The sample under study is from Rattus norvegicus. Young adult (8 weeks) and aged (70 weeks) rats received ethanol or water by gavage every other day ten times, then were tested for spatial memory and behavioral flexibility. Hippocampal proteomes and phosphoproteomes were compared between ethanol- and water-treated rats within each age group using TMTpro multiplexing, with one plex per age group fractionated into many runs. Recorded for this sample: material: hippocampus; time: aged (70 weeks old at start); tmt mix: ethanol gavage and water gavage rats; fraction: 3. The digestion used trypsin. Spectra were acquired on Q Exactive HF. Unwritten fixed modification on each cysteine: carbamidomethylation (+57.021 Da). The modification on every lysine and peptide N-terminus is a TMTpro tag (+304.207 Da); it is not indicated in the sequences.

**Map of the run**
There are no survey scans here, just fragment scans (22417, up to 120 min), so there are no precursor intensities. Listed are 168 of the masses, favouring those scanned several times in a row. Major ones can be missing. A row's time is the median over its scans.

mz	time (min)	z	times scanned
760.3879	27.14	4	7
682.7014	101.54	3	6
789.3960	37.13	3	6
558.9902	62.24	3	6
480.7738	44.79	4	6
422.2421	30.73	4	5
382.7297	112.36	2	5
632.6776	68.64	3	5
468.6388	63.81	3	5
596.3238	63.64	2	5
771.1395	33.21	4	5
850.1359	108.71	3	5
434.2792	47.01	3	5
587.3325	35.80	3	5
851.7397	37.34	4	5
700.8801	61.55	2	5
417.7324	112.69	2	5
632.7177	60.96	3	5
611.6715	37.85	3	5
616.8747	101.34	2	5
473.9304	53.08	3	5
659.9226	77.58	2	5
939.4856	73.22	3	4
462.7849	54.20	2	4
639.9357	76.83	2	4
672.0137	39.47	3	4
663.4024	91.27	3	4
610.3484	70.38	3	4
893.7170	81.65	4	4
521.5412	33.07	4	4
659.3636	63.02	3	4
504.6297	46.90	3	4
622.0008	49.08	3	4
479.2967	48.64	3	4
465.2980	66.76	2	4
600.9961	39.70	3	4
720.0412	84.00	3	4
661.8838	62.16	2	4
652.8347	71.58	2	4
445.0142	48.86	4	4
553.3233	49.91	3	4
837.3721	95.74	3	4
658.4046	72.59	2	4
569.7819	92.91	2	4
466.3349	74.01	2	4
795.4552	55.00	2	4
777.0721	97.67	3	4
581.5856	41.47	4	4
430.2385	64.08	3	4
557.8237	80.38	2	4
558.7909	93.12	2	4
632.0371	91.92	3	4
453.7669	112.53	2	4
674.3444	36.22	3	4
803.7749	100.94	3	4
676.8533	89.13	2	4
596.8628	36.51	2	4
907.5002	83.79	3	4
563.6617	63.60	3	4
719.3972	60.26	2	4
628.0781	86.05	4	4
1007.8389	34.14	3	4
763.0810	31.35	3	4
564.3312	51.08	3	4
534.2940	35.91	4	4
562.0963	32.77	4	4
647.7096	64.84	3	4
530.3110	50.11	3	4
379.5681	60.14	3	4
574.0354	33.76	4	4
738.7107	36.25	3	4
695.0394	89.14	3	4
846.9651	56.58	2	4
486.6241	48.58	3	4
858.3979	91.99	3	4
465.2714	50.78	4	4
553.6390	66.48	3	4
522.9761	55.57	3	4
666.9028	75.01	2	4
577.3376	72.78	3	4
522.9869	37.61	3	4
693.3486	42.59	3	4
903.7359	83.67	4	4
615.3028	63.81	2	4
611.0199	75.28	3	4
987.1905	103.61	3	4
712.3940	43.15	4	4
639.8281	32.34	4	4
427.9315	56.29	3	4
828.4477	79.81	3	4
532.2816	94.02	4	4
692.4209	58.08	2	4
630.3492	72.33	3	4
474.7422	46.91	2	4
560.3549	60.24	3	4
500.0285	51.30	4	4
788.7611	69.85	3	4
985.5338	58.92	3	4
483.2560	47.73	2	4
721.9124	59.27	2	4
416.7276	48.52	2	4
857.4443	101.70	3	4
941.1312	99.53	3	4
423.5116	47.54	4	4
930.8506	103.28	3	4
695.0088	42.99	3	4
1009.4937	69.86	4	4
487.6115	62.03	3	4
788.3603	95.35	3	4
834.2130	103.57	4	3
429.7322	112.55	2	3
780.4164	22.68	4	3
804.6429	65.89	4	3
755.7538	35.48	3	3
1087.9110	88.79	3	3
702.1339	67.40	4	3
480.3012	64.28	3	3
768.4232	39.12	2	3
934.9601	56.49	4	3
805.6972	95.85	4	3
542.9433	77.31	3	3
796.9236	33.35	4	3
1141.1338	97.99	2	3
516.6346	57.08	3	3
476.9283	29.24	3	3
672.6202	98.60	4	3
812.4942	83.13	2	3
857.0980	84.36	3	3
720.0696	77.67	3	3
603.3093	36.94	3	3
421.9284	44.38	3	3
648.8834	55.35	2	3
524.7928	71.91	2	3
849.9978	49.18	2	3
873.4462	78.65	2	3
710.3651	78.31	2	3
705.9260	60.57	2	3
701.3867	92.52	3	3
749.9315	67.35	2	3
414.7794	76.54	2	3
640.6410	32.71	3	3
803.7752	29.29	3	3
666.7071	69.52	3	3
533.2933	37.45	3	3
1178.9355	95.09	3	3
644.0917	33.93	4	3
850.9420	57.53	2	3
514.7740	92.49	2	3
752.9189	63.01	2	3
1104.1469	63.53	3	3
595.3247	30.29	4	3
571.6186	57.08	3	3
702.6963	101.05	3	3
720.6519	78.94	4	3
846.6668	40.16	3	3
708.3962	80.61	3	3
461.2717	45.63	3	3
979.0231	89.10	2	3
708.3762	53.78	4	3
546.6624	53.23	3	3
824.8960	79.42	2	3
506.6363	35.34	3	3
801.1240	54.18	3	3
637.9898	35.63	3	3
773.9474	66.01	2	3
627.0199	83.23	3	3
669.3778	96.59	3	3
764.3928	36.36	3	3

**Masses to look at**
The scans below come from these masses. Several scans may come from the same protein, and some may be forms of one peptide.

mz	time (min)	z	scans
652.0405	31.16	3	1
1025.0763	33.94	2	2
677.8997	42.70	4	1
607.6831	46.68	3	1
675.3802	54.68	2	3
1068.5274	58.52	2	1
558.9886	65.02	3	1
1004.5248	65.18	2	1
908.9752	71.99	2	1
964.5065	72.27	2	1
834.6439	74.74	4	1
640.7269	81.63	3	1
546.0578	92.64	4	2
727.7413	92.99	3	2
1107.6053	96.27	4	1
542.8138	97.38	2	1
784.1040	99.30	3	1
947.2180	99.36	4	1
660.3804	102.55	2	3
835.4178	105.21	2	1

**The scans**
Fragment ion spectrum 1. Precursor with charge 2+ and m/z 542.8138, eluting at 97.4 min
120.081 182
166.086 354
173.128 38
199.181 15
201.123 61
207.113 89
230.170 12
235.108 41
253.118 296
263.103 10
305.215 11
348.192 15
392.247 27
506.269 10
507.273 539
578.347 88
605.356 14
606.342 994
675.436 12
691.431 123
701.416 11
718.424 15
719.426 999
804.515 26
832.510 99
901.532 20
Assigned peaks:
  120.081 immonium F
  166.086 y1+
  173.128 internal LS-CO
  201.123 internal LS
  235.108 y2-H2O+
  253.118 y2+
  305.215 whole tag
  348.192 y3-H2O+
  392.247 b1+
  507.273 b2+
  606.342 b3+
  691.431 a4+
  701.416 b4-H2O+
  719.426 b4+
  804.515 a5+
  832.510 b5+
  901.532 b6-H2O+
Suggested sequence: SDVLLSF
Assignment confidence: 99%

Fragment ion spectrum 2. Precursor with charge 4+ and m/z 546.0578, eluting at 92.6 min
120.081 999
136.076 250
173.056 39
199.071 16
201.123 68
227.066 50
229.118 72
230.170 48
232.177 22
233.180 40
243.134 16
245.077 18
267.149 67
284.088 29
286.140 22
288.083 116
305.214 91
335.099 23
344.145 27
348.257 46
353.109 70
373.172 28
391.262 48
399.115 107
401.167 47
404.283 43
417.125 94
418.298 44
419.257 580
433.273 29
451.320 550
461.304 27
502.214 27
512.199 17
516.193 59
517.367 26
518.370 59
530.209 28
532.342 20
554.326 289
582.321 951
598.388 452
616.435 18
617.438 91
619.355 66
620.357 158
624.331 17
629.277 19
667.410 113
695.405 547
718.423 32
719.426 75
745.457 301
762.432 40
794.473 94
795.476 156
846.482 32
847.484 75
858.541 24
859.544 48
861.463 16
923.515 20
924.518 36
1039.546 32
Assigned peaks:
  120.081 immonium F
  136.076 immonium Y
  173.056 internal DG
  201.123 internal VE-CO
  227.066 internal ED-H2O
  229.118 internal VE
  245.077 internal ED
  286.140 internal GDI
  288.083 internal DGD
  305.214 whole tag
  344.145 internal VED
  391.262 a1+
  401.167 internal VEDG
  417.125 internal EDGD
  419.257 b1+
  451.320 y1+
  554.326 a2+
  582.321 b2+
  598.388 y2+
  667.410 a3+
  695.405 b3+
  745.457 y3+
  794.473 b4+
  858.541 y4+
  923.515 b5+
Suggested sequence: NYIVEDGDIIFFK
Assignment confidence: 99%

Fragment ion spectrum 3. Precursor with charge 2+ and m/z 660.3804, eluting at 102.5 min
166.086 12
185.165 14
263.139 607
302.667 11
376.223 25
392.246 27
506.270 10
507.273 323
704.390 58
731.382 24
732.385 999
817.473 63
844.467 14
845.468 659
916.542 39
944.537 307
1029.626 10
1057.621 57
Assigned peaks:
  166.086 y1+
  263.139 y2+
  376.223 y3+
  392.246 b1+
  507.273 b2+
  704.390 a5+
  732.385 b5+
  817.473 a6+
  845.468 b6+
  916.542 a7+
  944.537 b7+
  1029.626 a8+
  1057.621 b8+
Suggested sequence: SDPGALVIPF
Assignment confidence: 99%

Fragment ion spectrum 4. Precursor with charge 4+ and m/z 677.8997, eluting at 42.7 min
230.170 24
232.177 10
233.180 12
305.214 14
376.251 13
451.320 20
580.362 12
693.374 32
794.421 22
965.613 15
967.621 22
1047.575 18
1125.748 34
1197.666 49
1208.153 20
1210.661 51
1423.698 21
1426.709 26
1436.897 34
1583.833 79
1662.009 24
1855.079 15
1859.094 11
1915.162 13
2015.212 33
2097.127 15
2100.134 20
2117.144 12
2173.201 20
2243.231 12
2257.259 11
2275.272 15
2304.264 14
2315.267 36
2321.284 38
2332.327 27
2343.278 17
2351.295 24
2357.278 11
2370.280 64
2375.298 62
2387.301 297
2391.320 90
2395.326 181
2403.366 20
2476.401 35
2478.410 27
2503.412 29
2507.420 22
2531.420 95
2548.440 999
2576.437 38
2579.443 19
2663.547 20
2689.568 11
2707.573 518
Assigned peaks:
  305.214 whole tag
  376.251 b1+
  451.320 y1+
  580.362 y2+
  693.374 b4+
  794.421 b5+
  1047.575 b7+
  1125.748 y4+
  1436.897 y7+
  1583.833 b12+
  1662.009 y9+
  1915.162 y11+
Suggested sequence: ASTETPRPQPVDKLEK
Assignment confidence: 90%

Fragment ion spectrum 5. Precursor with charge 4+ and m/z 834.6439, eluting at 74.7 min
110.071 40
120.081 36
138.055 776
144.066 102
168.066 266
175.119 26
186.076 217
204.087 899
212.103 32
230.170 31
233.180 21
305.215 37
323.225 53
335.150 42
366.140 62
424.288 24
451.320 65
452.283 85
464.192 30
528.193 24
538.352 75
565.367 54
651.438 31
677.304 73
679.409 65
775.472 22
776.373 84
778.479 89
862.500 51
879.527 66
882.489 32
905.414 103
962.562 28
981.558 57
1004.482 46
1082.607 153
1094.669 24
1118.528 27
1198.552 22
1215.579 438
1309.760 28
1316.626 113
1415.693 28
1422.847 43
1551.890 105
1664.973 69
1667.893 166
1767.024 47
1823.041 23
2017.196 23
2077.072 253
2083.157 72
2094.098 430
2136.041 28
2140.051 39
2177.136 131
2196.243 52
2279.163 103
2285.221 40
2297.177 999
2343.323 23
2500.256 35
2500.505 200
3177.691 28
Assigned peaks:
  120.081 immonium F
  138.055 oxonium HexNAc fragment
  144.066 oxonium HexNAc fragment
  168.066 oxonium HexNAc-2H2O
  175.119 y1+
  186.076 oxonium HexNAc-H2O
  204.087 oxonium HexNAc
  212.103 internal PN
  305.215 whole tag
  335.150 y2+
  366.140 oxonium HexHexNAc
  424.288 a1+
  452.283 b1+
  464.192 y3+
  528.193 oxonium Hex2HexNAc
  565.367 b2+
  677.304 y5+
  679.409 b3+
  776.373 y6+
  778.479 b4+
  862.500 b5-NH3+
  879.527 b5+
  905.414 y7+
  1004.482 y8+
  1118.528 y9+
  1198.552 y10-NH3+
  1215.579 y10+
  1316.626 y11+
  1415.693 y12+
  2094.098 Y0+
  2297.177 Y1+
  2500.256 Y2+
Suggested sequence: FLNVTPNVEVNVECR carrying about 1241 Da of N-glycan of unsettled composition
Assignment confidence: 90%

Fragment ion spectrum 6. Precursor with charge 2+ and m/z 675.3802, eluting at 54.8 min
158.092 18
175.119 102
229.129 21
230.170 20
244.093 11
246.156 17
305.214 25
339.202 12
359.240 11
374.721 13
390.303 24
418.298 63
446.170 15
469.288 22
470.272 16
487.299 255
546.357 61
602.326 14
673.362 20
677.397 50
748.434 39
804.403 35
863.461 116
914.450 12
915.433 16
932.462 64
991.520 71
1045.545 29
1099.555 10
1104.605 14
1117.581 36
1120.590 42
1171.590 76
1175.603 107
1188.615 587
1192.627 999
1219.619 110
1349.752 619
Assigned peaks:
  158.092 y1-NH3+
  175.119 y1+
  229.129 y2-NH3+
  246.156 y2+
  305.214 whole tag
  359.240 y3+
  390.303 a1+
  418.298 b1+
  446.170 internal QMAD
  469.288 y4-H2O+
  470.272 y4-NH3+
  487.299 y4+
  546.357 b2+
  602.326 y5+
  673.362 y6+
  677.397 b3+
  748.434 b4+
  804.403 y7+
  863.461 b5+
  914.450 y8-H2O+
  915.433 y8-NH3+
  932.462 y8+
  991.520 b6+
  1104.605 b7+
  1349.752 precursor+
Suggested sequence: LQMADQIAR
Assignment confidence: 99%

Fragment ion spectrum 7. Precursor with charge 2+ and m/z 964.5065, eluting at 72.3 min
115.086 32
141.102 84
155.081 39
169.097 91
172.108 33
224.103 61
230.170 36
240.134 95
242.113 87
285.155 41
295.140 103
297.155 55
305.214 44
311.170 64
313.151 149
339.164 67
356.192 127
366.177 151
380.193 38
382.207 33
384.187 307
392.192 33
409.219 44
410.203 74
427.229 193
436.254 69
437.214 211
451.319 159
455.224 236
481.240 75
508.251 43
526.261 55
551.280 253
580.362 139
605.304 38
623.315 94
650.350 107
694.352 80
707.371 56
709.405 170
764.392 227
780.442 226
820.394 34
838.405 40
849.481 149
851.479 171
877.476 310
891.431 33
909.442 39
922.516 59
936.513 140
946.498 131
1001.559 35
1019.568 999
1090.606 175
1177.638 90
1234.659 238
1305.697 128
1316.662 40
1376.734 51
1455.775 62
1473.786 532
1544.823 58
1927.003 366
Assigned peaks: none made
Suggested sequence: unknown

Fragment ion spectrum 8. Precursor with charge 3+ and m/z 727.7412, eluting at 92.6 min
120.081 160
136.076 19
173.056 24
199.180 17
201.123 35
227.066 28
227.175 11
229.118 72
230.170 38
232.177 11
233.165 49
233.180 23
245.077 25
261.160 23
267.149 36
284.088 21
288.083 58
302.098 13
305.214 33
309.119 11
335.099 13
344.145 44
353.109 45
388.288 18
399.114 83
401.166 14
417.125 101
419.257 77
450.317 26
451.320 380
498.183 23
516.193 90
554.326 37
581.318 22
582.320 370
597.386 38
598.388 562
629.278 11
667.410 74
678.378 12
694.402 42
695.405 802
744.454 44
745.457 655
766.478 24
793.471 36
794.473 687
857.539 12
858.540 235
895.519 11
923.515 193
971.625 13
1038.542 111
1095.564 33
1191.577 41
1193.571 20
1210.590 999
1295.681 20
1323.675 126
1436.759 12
The same neutral mass as scan 2, at another charge and at about the same time. Recurring here: scan 2's b2+, b3+, b4+, b5+, y1+, y2+, y3+ and y4+.
Assigned peaks:
  120.081 immonium F
  136.076 immonium Y
  173.056 internal DG
  199.180 internal II-CO
  201.123 internal VE-CO
  227.066 internal ED-H2O
  227.175 internal II
  229.118 internal VE
  233.165 internal IF-CO
  245.077 internal ED
  261.160 internal IF
  284.088 internal EDG-H2O
  288.083 internal DGD
  302.098 internal EDG
  305.214 whole tag
  344.145 internal VED
  401.166 internal VEDG
  417.125 internal EDGD
  419.257 b1+
  451.320 y1+
  554.326 a2+
  582.320 b2+
  598.388 y2+
  667.410 a3+
  678.378 b3-NH3+
  695.405 b3+
  745.457 y3+
  766.478 a4+
  794.473 b4+
  858.540 y4+
  895.519 a5+
  923.515 b5+
  971.625 y5+
  1038.542 b6+
  1095.564 b7+
  1193.571 b8-NH3+
  1210.590 b8+
  1295.681 a9+
  1323.675 b9+
  1436.759 b10+
Suggested sequence: NYIVEDGDIIFFK
Assignment confidence: 99%

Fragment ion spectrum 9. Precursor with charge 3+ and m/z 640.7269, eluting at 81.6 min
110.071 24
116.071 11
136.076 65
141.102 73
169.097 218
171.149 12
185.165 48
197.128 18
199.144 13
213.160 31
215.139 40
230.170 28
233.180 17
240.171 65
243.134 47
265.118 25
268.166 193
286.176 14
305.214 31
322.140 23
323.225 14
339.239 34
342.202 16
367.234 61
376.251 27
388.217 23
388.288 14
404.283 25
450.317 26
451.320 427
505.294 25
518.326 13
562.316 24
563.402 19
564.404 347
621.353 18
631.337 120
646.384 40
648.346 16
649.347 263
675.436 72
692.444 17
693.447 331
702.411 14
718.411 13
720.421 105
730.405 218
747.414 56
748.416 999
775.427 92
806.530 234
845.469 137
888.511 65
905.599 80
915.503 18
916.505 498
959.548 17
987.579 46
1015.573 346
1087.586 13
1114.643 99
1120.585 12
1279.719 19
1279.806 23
Assigned peaks:
  141.102 internal PA-CO
  169.097 internal PA
  171.149 internal VV-CO
  185.165 internal VI-CO
  197.128 internal VP
  199.144 internal VV
  213.160 internal VI
  215.139 internal IE-CO
  243.134 internal IE
  268.166 internal VPA
  305.214 whole tag
  342.202 internal VIE
  367.234 internal VPAV
  376.251 b1+
  451.320 y1+
  505.294 b2+
  562.316 b3+
  564.404 y2+
  621.353 a4+
  631.337 b4-H2O+
  649.347 b4+
  675.436 y3-H2O+
  693.447 y3+
  720.421 a5+
  730.405 b5-H2O+
  748.416 b5+
  806.530 y4+
  845.469 b6+
  888.511 a7+
  905.599 y5+
  916.505 b7+
  987.579 a8+
  1015.573 b8+
  1114.643 b9+
Suggested sequence: AEGSVPAVVIEIK
Assignment confidence: 99%

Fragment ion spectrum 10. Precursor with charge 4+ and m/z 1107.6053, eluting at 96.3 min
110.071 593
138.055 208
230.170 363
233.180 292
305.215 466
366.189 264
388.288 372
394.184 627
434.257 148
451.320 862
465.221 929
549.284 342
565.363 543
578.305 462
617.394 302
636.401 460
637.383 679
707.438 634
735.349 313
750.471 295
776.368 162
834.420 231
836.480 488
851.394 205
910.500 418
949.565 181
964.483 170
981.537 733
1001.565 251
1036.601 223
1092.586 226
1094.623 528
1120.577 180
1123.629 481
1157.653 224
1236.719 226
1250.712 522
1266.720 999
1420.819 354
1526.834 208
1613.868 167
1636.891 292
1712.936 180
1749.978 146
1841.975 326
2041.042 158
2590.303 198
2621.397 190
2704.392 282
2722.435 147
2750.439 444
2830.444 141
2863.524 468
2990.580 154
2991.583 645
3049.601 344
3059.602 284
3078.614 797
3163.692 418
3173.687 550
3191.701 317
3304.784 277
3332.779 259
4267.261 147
Assigned peaks:
  305.215 whole tag
  434.257 b1+
  451.320 y1+
  549.284 b2+
  565.363 y2+
  578.305 a3+
  636.401 y3+
  707.438 y4+
  735.349 b4+
  834.420 b5+
  836.480 y5+
  949.565 y6+
  1036.601 y7+
  1123.629 y8+
  1236.719 y9+
  1266.720 b6+
  1526.834 b8+
  1613.868 b9+
  1712.936 b10+
  1841.975 b11+
  2621.397 b15+
  2722.435 a16+
  2750.439 b16+
  2863.524 b17+
  2991.583 b18+
  3078.614 b19+
  3163.692 a20+
  3173.687 b20-H2O+
  3191.701 b20+
  3304.784 b21+
Suggested sequence: EDGEVKPYSVEMSKEELQSLISSLEAANK
Assignment confidence: 99%

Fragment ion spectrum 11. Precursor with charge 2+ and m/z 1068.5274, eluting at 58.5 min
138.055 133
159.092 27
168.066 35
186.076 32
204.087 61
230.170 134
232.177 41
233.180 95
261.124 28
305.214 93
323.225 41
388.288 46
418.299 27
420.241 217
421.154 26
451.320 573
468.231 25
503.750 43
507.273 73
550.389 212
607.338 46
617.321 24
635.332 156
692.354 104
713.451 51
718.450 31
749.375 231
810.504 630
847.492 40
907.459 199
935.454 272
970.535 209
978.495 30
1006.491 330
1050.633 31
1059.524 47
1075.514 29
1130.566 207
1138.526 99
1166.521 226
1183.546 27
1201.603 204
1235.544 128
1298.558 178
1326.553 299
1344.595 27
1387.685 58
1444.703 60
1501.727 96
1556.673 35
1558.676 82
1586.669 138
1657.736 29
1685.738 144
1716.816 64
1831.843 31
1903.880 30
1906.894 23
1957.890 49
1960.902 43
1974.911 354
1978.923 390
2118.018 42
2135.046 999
Assigned peaks:
  159.092 immonium W
  261.124 internal PY
  305.214 whole tag
  420.241 b1+
  421.154 internal CPY
  451.320 y1+
  507.273 b2+
  550.389 y2+
  607.338 a3+
  617.321 b3-H2O+
  635.332 b3+
  692.354 b4+
  713.451 y3+
  749.375 b5+
  810.504 y4+
  907.459 a6+
  935.454 b6+
  970.535 y5+
  978.495 a7+
  1006.491 b7+
  1059.524 precursor-H2O++
  1130.566 y6+
  1138.526 a8+
  1166.521 b8+
  1201.603 y7+
  1298.558 a9+
  1326.553 b9+
  1387.685 y8+
  1444.703 y9+
  1501.727 y10+
  1558.676 a11+
  1586.669 b11+
  1657.736 a12+
  1685.738 b12+
  1716.816 y12+
Suggested sequence: DSQGGWACCPYVK
Assignment confidence: 99%

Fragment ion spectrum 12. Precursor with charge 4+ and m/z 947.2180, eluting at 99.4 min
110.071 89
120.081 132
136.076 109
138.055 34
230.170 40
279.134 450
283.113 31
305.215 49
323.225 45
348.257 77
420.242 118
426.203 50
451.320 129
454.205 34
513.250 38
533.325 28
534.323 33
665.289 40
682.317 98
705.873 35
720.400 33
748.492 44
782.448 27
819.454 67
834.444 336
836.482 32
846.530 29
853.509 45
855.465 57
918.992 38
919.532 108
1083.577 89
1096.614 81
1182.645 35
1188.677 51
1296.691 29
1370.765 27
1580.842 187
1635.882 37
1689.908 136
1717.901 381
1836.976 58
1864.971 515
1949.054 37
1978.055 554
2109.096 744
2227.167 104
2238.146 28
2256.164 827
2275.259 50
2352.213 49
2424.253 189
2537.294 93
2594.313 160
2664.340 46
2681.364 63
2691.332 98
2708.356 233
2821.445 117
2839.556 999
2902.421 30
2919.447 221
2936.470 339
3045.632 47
Assigned peaks:
  110.071 immonium H
  120.081 immonium F
  136.076 immonium Y
  279.134 y2+
  305.215 whole tag
  426.203 y3+
  454.205 internal PANGN
  705.873 b7++
  1096.614 b4+
  1296.691 b6+
  1580.842 b9+
  1689.908 a10+
  1717.901 b10+
  1836.976 a11+
  1864.971 b11+
  1978.055 b12+
  2109.096 b13+
  2238.146 b14-H2O+
  2256.164 b14+
  2424.253 b16+
  2691.332 b19-H2O+
  2919.447 b21-H2O+
Suggested sequence: KDEDAENLGHFIMFPANGNIDLM[Oxidation]YFPY
Assignment confidence: 80%
Next best: something else [20%]

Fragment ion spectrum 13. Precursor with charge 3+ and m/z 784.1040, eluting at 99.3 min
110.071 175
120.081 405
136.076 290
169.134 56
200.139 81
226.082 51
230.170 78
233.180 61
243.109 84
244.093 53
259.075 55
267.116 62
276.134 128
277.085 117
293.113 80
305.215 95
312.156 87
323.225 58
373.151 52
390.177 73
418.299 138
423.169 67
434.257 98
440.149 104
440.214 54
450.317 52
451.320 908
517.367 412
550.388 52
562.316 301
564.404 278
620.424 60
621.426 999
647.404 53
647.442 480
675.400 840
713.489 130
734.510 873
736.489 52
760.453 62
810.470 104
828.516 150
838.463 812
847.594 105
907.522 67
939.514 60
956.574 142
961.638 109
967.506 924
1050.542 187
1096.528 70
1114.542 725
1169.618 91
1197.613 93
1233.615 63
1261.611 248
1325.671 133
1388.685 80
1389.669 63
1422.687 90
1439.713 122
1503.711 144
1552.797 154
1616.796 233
Assigned peaks:
  120.081 immonium F
  136.076 immonium Y
  243.109 internal QN
  259.075 internal EM[Oxidation]-H2O
  276.134 internal FQ
  277.085 internal EM[Oxidation]
  293.113 internal YE
  305.215 whole tag
  390.177 internal FQN
  423.169 internal M[Oxidation]FQ
  434.257 b1+
  440.149 internal YEM[Oxidation]
  451.320 y1+
  562.316 b2+
  564.404 y2+
  621.426 y3+
  647.404 a3+
  675.400 b3+
  734.510 y4+
  810.470 a4+
  838.463 b4+
  847.594 y5+
  939.514 a5+
  961.638 y6+
  967.506 b5+
  1050.542 b6-CH4SO+
  1096.528 b6-H2O+
  1114.542 b6+
  1197.613 b7-CH4SO+
  1233.615 a7+
  1261.611 b7+
  1325.671 b8-CH4SO+
  1389.669 b8+
  1439.713 b9-CH4SO+
  1503.711 b9+
  1552.797 b10-CH4SO+
  1616.796 b10+
Suggested sequence: EQLYEM[Oxidation]FQNILGIK
Assignment confidence: 99%

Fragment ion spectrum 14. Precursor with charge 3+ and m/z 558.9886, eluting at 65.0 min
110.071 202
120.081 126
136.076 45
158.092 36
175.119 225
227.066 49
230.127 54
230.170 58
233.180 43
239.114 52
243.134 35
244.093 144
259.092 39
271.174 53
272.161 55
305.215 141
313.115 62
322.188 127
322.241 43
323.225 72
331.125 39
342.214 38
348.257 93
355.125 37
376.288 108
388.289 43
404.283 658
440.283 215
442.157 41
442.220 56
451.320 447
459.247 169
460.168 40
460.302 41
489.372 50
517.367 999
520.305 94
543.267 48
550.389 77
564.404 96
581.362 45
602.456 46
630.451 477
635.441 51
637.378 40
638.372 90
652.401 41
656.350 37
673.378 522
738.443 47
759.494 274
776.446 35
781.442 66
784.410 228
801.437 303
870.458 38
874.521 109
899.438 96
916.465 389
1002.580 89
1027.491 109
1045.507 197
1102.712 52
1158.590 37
Assigned peaks:
  110.071 immonium H
  120.081 immonium F
  158.092 y1-NH3+
  175.119 y1+
  230.127 y3++
  239.114 internal TH
  243.134 internal LE
  244.093 internal N[Deamidated]Q
  305.215 whole tag
  322.188 y2+
  376.288 a1+
  404.283 b1+
  442.220 y3-NH3+
  459.247 y3+
  489.372 a2+
  517.367 b2+
  543.267 y4-NH3+
  602.456 a3+
  630.451 b3+
  656.350 y5-NH3+
  673.378 y5+
  759.494 b4+
  784.410 y6-NH3+
  801.437 y6+
  874.521 b5+
  899.438 y7-NH3+
  916.465 y7+
  1002.580 b6+
  1027.491 y8-H2O+
  1045.507 y8+
  1158.590 y9+
Suggested sequence: VLLEN[Deamidated]QITHFR
Assignment confidence: 99%

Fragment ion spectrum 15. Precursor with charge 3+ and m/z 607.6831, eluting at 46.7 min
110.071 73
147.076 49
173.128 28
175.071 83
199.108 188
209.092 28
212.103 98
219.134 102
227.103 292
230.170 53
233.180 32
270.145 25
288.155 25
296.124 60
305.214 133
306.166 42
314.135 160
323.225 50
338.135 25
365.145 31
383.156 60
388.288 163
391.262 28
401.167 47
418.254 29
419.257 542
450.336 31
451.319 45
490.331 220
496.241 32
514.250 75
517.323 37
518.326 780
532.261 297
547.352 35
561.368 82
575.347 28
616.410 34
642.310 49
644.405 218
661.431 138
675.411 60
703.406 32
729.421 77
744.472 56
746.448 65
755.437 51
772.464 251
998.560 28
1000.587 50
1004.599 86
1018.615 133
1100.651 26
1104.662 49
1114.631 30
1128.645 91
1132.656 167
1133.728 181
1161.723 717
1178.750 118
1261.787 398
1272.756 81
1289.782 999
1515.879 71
Assigned peaks:
  147.076 internal SS-CO
  175.071 internal SS
  199.108 internal PE-CO
  209.092 internal PE-H2O
  212.103 internal PN
  219.134 y2+
  227.103 internal PE
  288.155 y3-H2O+
  296.124 internal PES-H2O
  305.214 whole tag
  306.166 y3+
  314.135 internal PES
  391.262 a1+
  401.167 internal PESS
  419.257 b1+
  490.331 a2+
  514.250 y5-H2O+
  518.326 b2+
  532.261 y5+
  547.352 internal NK
  561.368 internal KQ
  642.310 y6-H2O+
  644.405 internal PNK
  675.411 internal NKQ
  729.421 b4+
  772.464 internal PNKQ
  998.560 internal PNKQPE
  1133.728 a5+
  1161.723 b5+
  1261.787 a6+
  1272.756 b6-NH3+
  1289.782 b6+
  1515.879 b8+
Suggested sequence: NVPNKQPESSL
Assignment confidence: 99%

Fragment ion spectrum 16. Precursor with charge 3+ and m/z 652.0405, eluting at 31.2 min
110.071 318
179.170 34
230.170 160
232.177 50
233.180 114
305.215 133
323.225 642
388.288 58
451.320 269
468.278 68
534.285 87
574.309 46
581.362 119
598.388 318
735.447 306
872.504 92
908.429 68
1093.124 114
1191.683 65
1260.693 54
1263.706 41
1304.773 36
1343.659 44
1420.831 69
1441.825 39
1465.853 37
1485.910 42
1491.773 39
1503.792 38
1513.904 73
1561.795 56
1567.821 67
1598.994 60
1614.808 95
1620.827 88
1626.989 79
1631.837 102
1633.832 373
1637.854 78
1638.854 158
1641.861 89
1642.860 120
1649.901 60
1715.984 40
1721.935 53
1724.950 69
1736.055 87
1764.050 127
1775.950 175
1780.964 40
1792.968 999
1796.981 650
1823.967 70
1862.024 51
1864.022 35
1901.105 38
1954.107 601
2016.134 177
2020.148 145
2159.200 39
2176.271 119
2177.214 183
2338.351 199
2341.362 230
Assigned peaks:
  305.215 whole tag
  451.320 y1+
  534.285 b2+
  908.429 b6+
  1420.831 y7+
  1503.792 b8+
  1954.107 precursor+
Suggested sequence: NDTSGEYKK
Assignment confidence: 90%

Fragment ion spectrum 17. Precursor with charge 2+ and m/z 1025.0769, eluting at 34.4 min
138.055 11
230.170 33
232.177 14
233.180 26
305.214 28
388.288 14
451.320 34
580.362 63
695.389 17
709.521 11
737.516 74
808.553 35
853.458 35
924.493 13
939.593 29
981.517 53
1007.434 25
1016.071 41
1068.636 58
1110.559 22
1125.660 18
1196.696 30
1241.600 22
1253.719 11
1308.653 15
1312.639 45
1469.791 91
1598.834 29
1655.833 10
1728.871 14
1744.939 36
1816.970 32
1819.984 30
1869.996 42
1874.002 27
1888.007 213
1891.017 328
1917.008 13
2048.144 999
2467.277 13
Assigned peaks:
  305.214 whole tag
  451.320 y1+
  580.362 y2+
  695.389 y3+
  709.521 a1+
  737.516 b1+
  808.553 b2+
  853.458 y5+
  924.493 y6+
  939.593 b3+
  981.517 y7+
  1016.071 precursor-H2O++
  1068.636 b4+
  1110.559 y8+
  1125.660 b5+
  1196.696 b6+
  1241.600 y9+
  1253.719 b7+
  1312.639 y10+
  1469.791 b9+
  1598.834 b10+
Suggested sequence: KAMEGAGTDEK
Assignment confidence: 99%

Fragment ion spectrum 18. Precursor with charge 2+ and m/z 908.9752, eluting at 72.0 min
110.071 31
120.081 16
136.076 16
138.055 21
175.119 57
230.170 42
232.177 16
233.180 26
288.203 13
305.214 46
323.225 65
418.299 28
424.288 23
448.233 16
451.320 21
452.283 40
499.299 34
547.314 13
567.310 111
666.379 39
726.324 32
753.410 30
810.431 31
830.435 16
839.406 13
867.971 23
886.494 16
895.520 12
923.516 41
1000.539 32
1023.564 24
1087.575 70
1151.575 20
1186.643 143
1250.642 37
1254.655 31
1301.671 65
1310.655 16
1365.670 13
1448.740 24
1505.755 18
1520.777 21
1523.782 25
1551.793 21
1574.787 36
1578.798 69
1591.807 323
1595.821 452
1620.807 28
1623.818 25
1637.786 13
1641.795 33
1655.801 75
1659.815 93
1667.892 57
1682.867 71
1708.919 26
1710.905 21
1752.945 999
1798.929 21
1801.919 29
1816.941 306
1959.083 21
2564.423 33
Assigned peaks:
  120.081 immonium F
  175.119 y1+
  288.203 y2+
  305.214 whole tag
  424.288 a1+
  452.283 b1+
  499.299 y4-CH4SO+
  567.310 b2+
  666.379 b3+
  753.410 b4+
  810.431 b5+
  830.435 y7-CH4SO+
  895.520 a6+
  923.516 b6+
  1000.539 y9-CH4SO+
  1087.575 y10-CH4SO+
  1151.575 y10+
  1186.643 y11-CH4SO+
  1250.642 y11+
  1254.655 b9+
  1301.671 y12-CH4SO+
  1365.670 y12+
  1816.941 precursor+
Suggested sequence: FDVSGLTTEQM[Oxidation]LR
Assignment confidence: 90%

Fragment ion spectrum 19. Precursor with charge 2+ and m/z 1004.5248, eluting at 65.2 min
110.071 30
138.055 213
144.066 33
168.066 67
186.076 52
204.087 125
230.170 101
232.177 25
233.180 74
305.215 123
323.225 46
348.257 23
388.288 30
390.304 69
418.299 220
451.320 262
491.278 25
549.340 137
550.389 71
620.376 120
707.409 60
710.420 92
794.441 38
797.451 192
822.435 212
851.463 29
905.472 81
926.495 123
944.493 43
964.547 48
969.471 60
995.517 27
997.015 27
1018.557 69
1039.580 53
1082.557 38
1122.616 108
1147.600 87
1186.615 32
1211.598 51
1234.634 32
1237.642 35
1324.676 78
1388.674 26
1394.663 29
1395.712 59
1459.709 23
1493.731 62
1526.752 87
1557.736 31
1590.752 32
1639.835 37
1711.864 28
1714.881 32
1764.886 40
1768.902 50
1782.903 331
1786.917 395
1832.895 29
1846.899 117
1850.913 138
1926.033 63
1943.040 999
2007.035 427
Assigned peaks:
  305.215 whole tag
  390.304 a1+
  418.299 b1+
  451.320 y1+
  549.340 b2+
  550.389 y2+
  620.376 b3+
  707.409 b4+
  710.420 y3+
  794.441 a5+
  797.451 y4+
  822.435 b5+
  905.472 b6-CH4SO+
  926.495 y5+
  969.471 b6+
  995.517 precursor-H2O++
  1018.557 b7-CH4SO+
  1039.580 y6+
  1082.557 b7+
  1122.616 y7-CH4SO+
  1147.600 b8-CH4SO+
  1186.615 y7+
  1211.598 b8+
  1234.634 b9-CH4SO+
  1237.642 y8-CH4SO+
  1324.676 y9-CH4SO+
  1388.674 y9+
  1394.663 b10-CH4SO+
  1395.712 y10-CH4SO+
  1459.709 y10+
  1493.731 b11-CH4SO+
  1526.752 y11-CH4SO+
  1557.736 b11+
  1590.752 y11+
Suggested sequence: LMASDM[Oxidation]IESCVK
Assignment confidence: 99%

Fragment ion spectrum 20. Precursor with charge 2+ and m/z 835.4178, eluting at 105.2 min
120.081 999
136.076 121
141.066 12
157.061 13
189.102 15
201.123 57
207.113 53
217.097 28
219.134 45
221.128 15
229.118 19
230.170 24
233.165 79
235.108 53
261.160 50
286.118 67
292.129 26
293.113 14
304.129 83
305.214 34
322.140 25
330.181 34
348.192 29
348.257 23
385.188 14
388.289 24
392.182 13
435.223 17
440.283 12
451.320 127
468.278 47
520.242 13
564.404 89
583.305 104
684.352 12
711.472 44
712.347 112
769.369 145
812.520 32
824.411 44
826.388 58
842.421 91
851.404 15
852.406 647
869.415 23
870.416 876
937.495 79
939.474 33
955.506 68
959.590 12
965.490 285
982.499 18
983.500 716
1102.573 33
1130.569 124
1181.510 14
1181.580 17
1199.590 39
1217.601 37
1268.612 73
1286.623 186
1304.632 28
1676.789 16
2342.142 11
Assigned peaks:
  120.081 immonium F
  136.076 immonium Y
  201.123 y2-H2O+
  207.113 internal FS-CO
  217.097 internal FS-H2O
  219.134 y2+
  233.165 internal LF-CO
  235.108 internal FS
  261.160 internal LF
  304.129 internal FSS-H2O
  305.214 whole tag
  322.140 internal FSS
  348.192 y3-H2O+
  435.223 y4-H2O+
  440.283 a1+
  468.278 b1+
  583.305 b2+
  684.352 a3+
  712.347 b3+
  769.369 b4+
  842.421 a5+
  852.406 b5-H2O+
  870.416 b5+
  955.506 a6+
  965.490 b6-H2O+
  983.500 b6+
  1102.573 a7+
  1130.569 b7+
  1199.590 b8-H2O+
  1217.601 b8+
  1286.623 b9-H2O+
  1304.632 b9+
Suggested sequence: YDEGTLFSSFLS
Assignment confidence: 99%

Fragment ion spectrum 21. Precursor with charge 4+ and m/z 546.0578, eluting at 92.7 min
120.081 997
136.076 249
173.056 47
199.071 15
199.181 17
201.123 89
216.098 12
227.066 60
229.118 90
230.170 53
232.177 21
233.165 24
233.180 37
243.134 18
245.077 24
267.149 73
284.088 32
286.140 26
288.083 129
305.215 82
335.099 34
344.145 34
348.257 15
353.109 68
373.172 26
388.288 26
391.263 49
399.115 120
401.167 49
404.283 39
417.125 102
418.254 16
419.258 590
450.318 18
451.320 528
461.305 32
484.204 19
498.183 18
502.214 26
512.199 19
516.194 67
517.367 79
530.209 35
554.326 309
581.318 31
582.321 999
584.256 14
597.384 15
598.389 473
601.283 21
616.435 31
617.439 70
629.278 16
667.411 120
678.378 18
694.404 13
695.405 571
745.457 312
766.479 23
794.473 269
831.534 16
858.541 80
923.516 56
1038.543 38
The same precursor as scan 2 and at about the same time. Recurring here: that scan's b2+, b3+, b4+, b5+, y1+, y2+, y3+ and y4+.
Assigned peaks:
  120.081 immonium F
  136.076 immonium Y
  173.056 internal DG
  201.123 internal VE-CO
  227.066 internal ED-H2O
  229.118 internal VE
  245.077 internal ED
  286.140 internal GDI
  288.083 internal DGD
  305.215 whole tag
  344.145 internal VED
  391.263 a1+
  401.167 internal VEDG
  417.125 internal EDGD
  419.258 b1+
  451.320 y1+
  554.326 a2+
  582.321 b2+
  598.389 y2+
  667.411 a3+
  678.378 b3-NH3+
  695.405 b3+
  745.457 y3+
  766.479 a4+
  794.473 b4+
  858.541 y4+
  923.516 b5+
  1038.543 b6+
Suggested sequence: NYIVEDGDIIFFK
Assignment confidence: 99%

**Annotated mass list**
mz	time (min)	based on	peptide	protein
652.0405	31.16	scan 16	NDTSGEYKK	Anxa6
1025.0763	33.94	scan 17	KAMEGAGTDEK	Anxa6
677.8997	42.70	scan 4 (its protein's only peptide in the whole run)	ASTETPRPQPVDKLEK	Rnf214 (rests on one peptide)
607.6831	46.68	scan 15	NVPNKQPESSL	Slc30a1
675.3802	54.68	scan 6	LQMADQIAR	Cadps
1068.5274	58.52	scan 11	DSQGGWACCPYVK	Grn
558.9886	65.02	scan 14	VLLEN[Deamidated]QITHFR	Cadps
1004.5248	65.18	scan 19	LMASDM[Oxidation]IESCVK	Cadps
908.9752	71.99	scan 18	FDVSGLTTEQM[Oxidation]LR	Prune1
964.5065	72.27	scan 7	unassigned	-
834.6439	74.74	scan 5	FLNVTPNVEVNVECR, glycosylated (about 1241 Da of glycan, composition uncertain)	Atp1b2
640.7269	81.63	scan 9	AEGSVPAVVIEIK	Slc30a1
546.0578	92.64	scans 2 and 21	NYIVEDGDIIFFK	Ola1
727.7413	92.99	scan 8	NYIVEDGDIIFFK	Ola1
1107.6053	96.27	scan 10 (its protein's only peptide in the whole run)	EDGEVKPYSVEMSKEELQSLISSLEAANK	Commd8 (rests on one peptide)
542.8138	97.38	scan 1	SDVLLSF	Cadps
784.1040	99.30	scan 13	EQLYEM[Oxidation]FQNILGIK	Cadps
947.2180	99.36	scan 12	KDEDAENLGHFIMFPANGNIDLM[Oxidation]YFPY (uncertain)	Atp1b2, if the peptide is right
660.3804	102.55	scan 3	SDPGALVIPF	Ola1
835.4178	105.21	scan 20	YDEGTLFSSFLS	Cadps

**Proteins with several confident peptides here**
- Scans 1, 6, 13, 14, 19 and 20: 6 peptides of Calcium-dependent secretion activator 1 (Cadps, Q62717). These scans cover residues 269-282, 313-321, 390-396, 786-796, 1034-1045 and 1135-1146 of its 1289 residues.
- Scans 2, 3, 8 and 21: 2 peptides of Obg-like ATPase 1 (Ola1, A0JPJ7). These scans cover residues 254-263 and 374-386 of its 396 residues.
- Scans 9 and 15: 2 peptides of Proton-coupled zinc antiporter SLC30A1 (Slc30a1, Q62720). These scans cover residues 484-507 of its 507 residues.
- Scans 16 and 17: 2 peptides of Annexin A6 (Anxa6, P48037). These scans cover residues 307-315 and 446-456 of its 673 residues.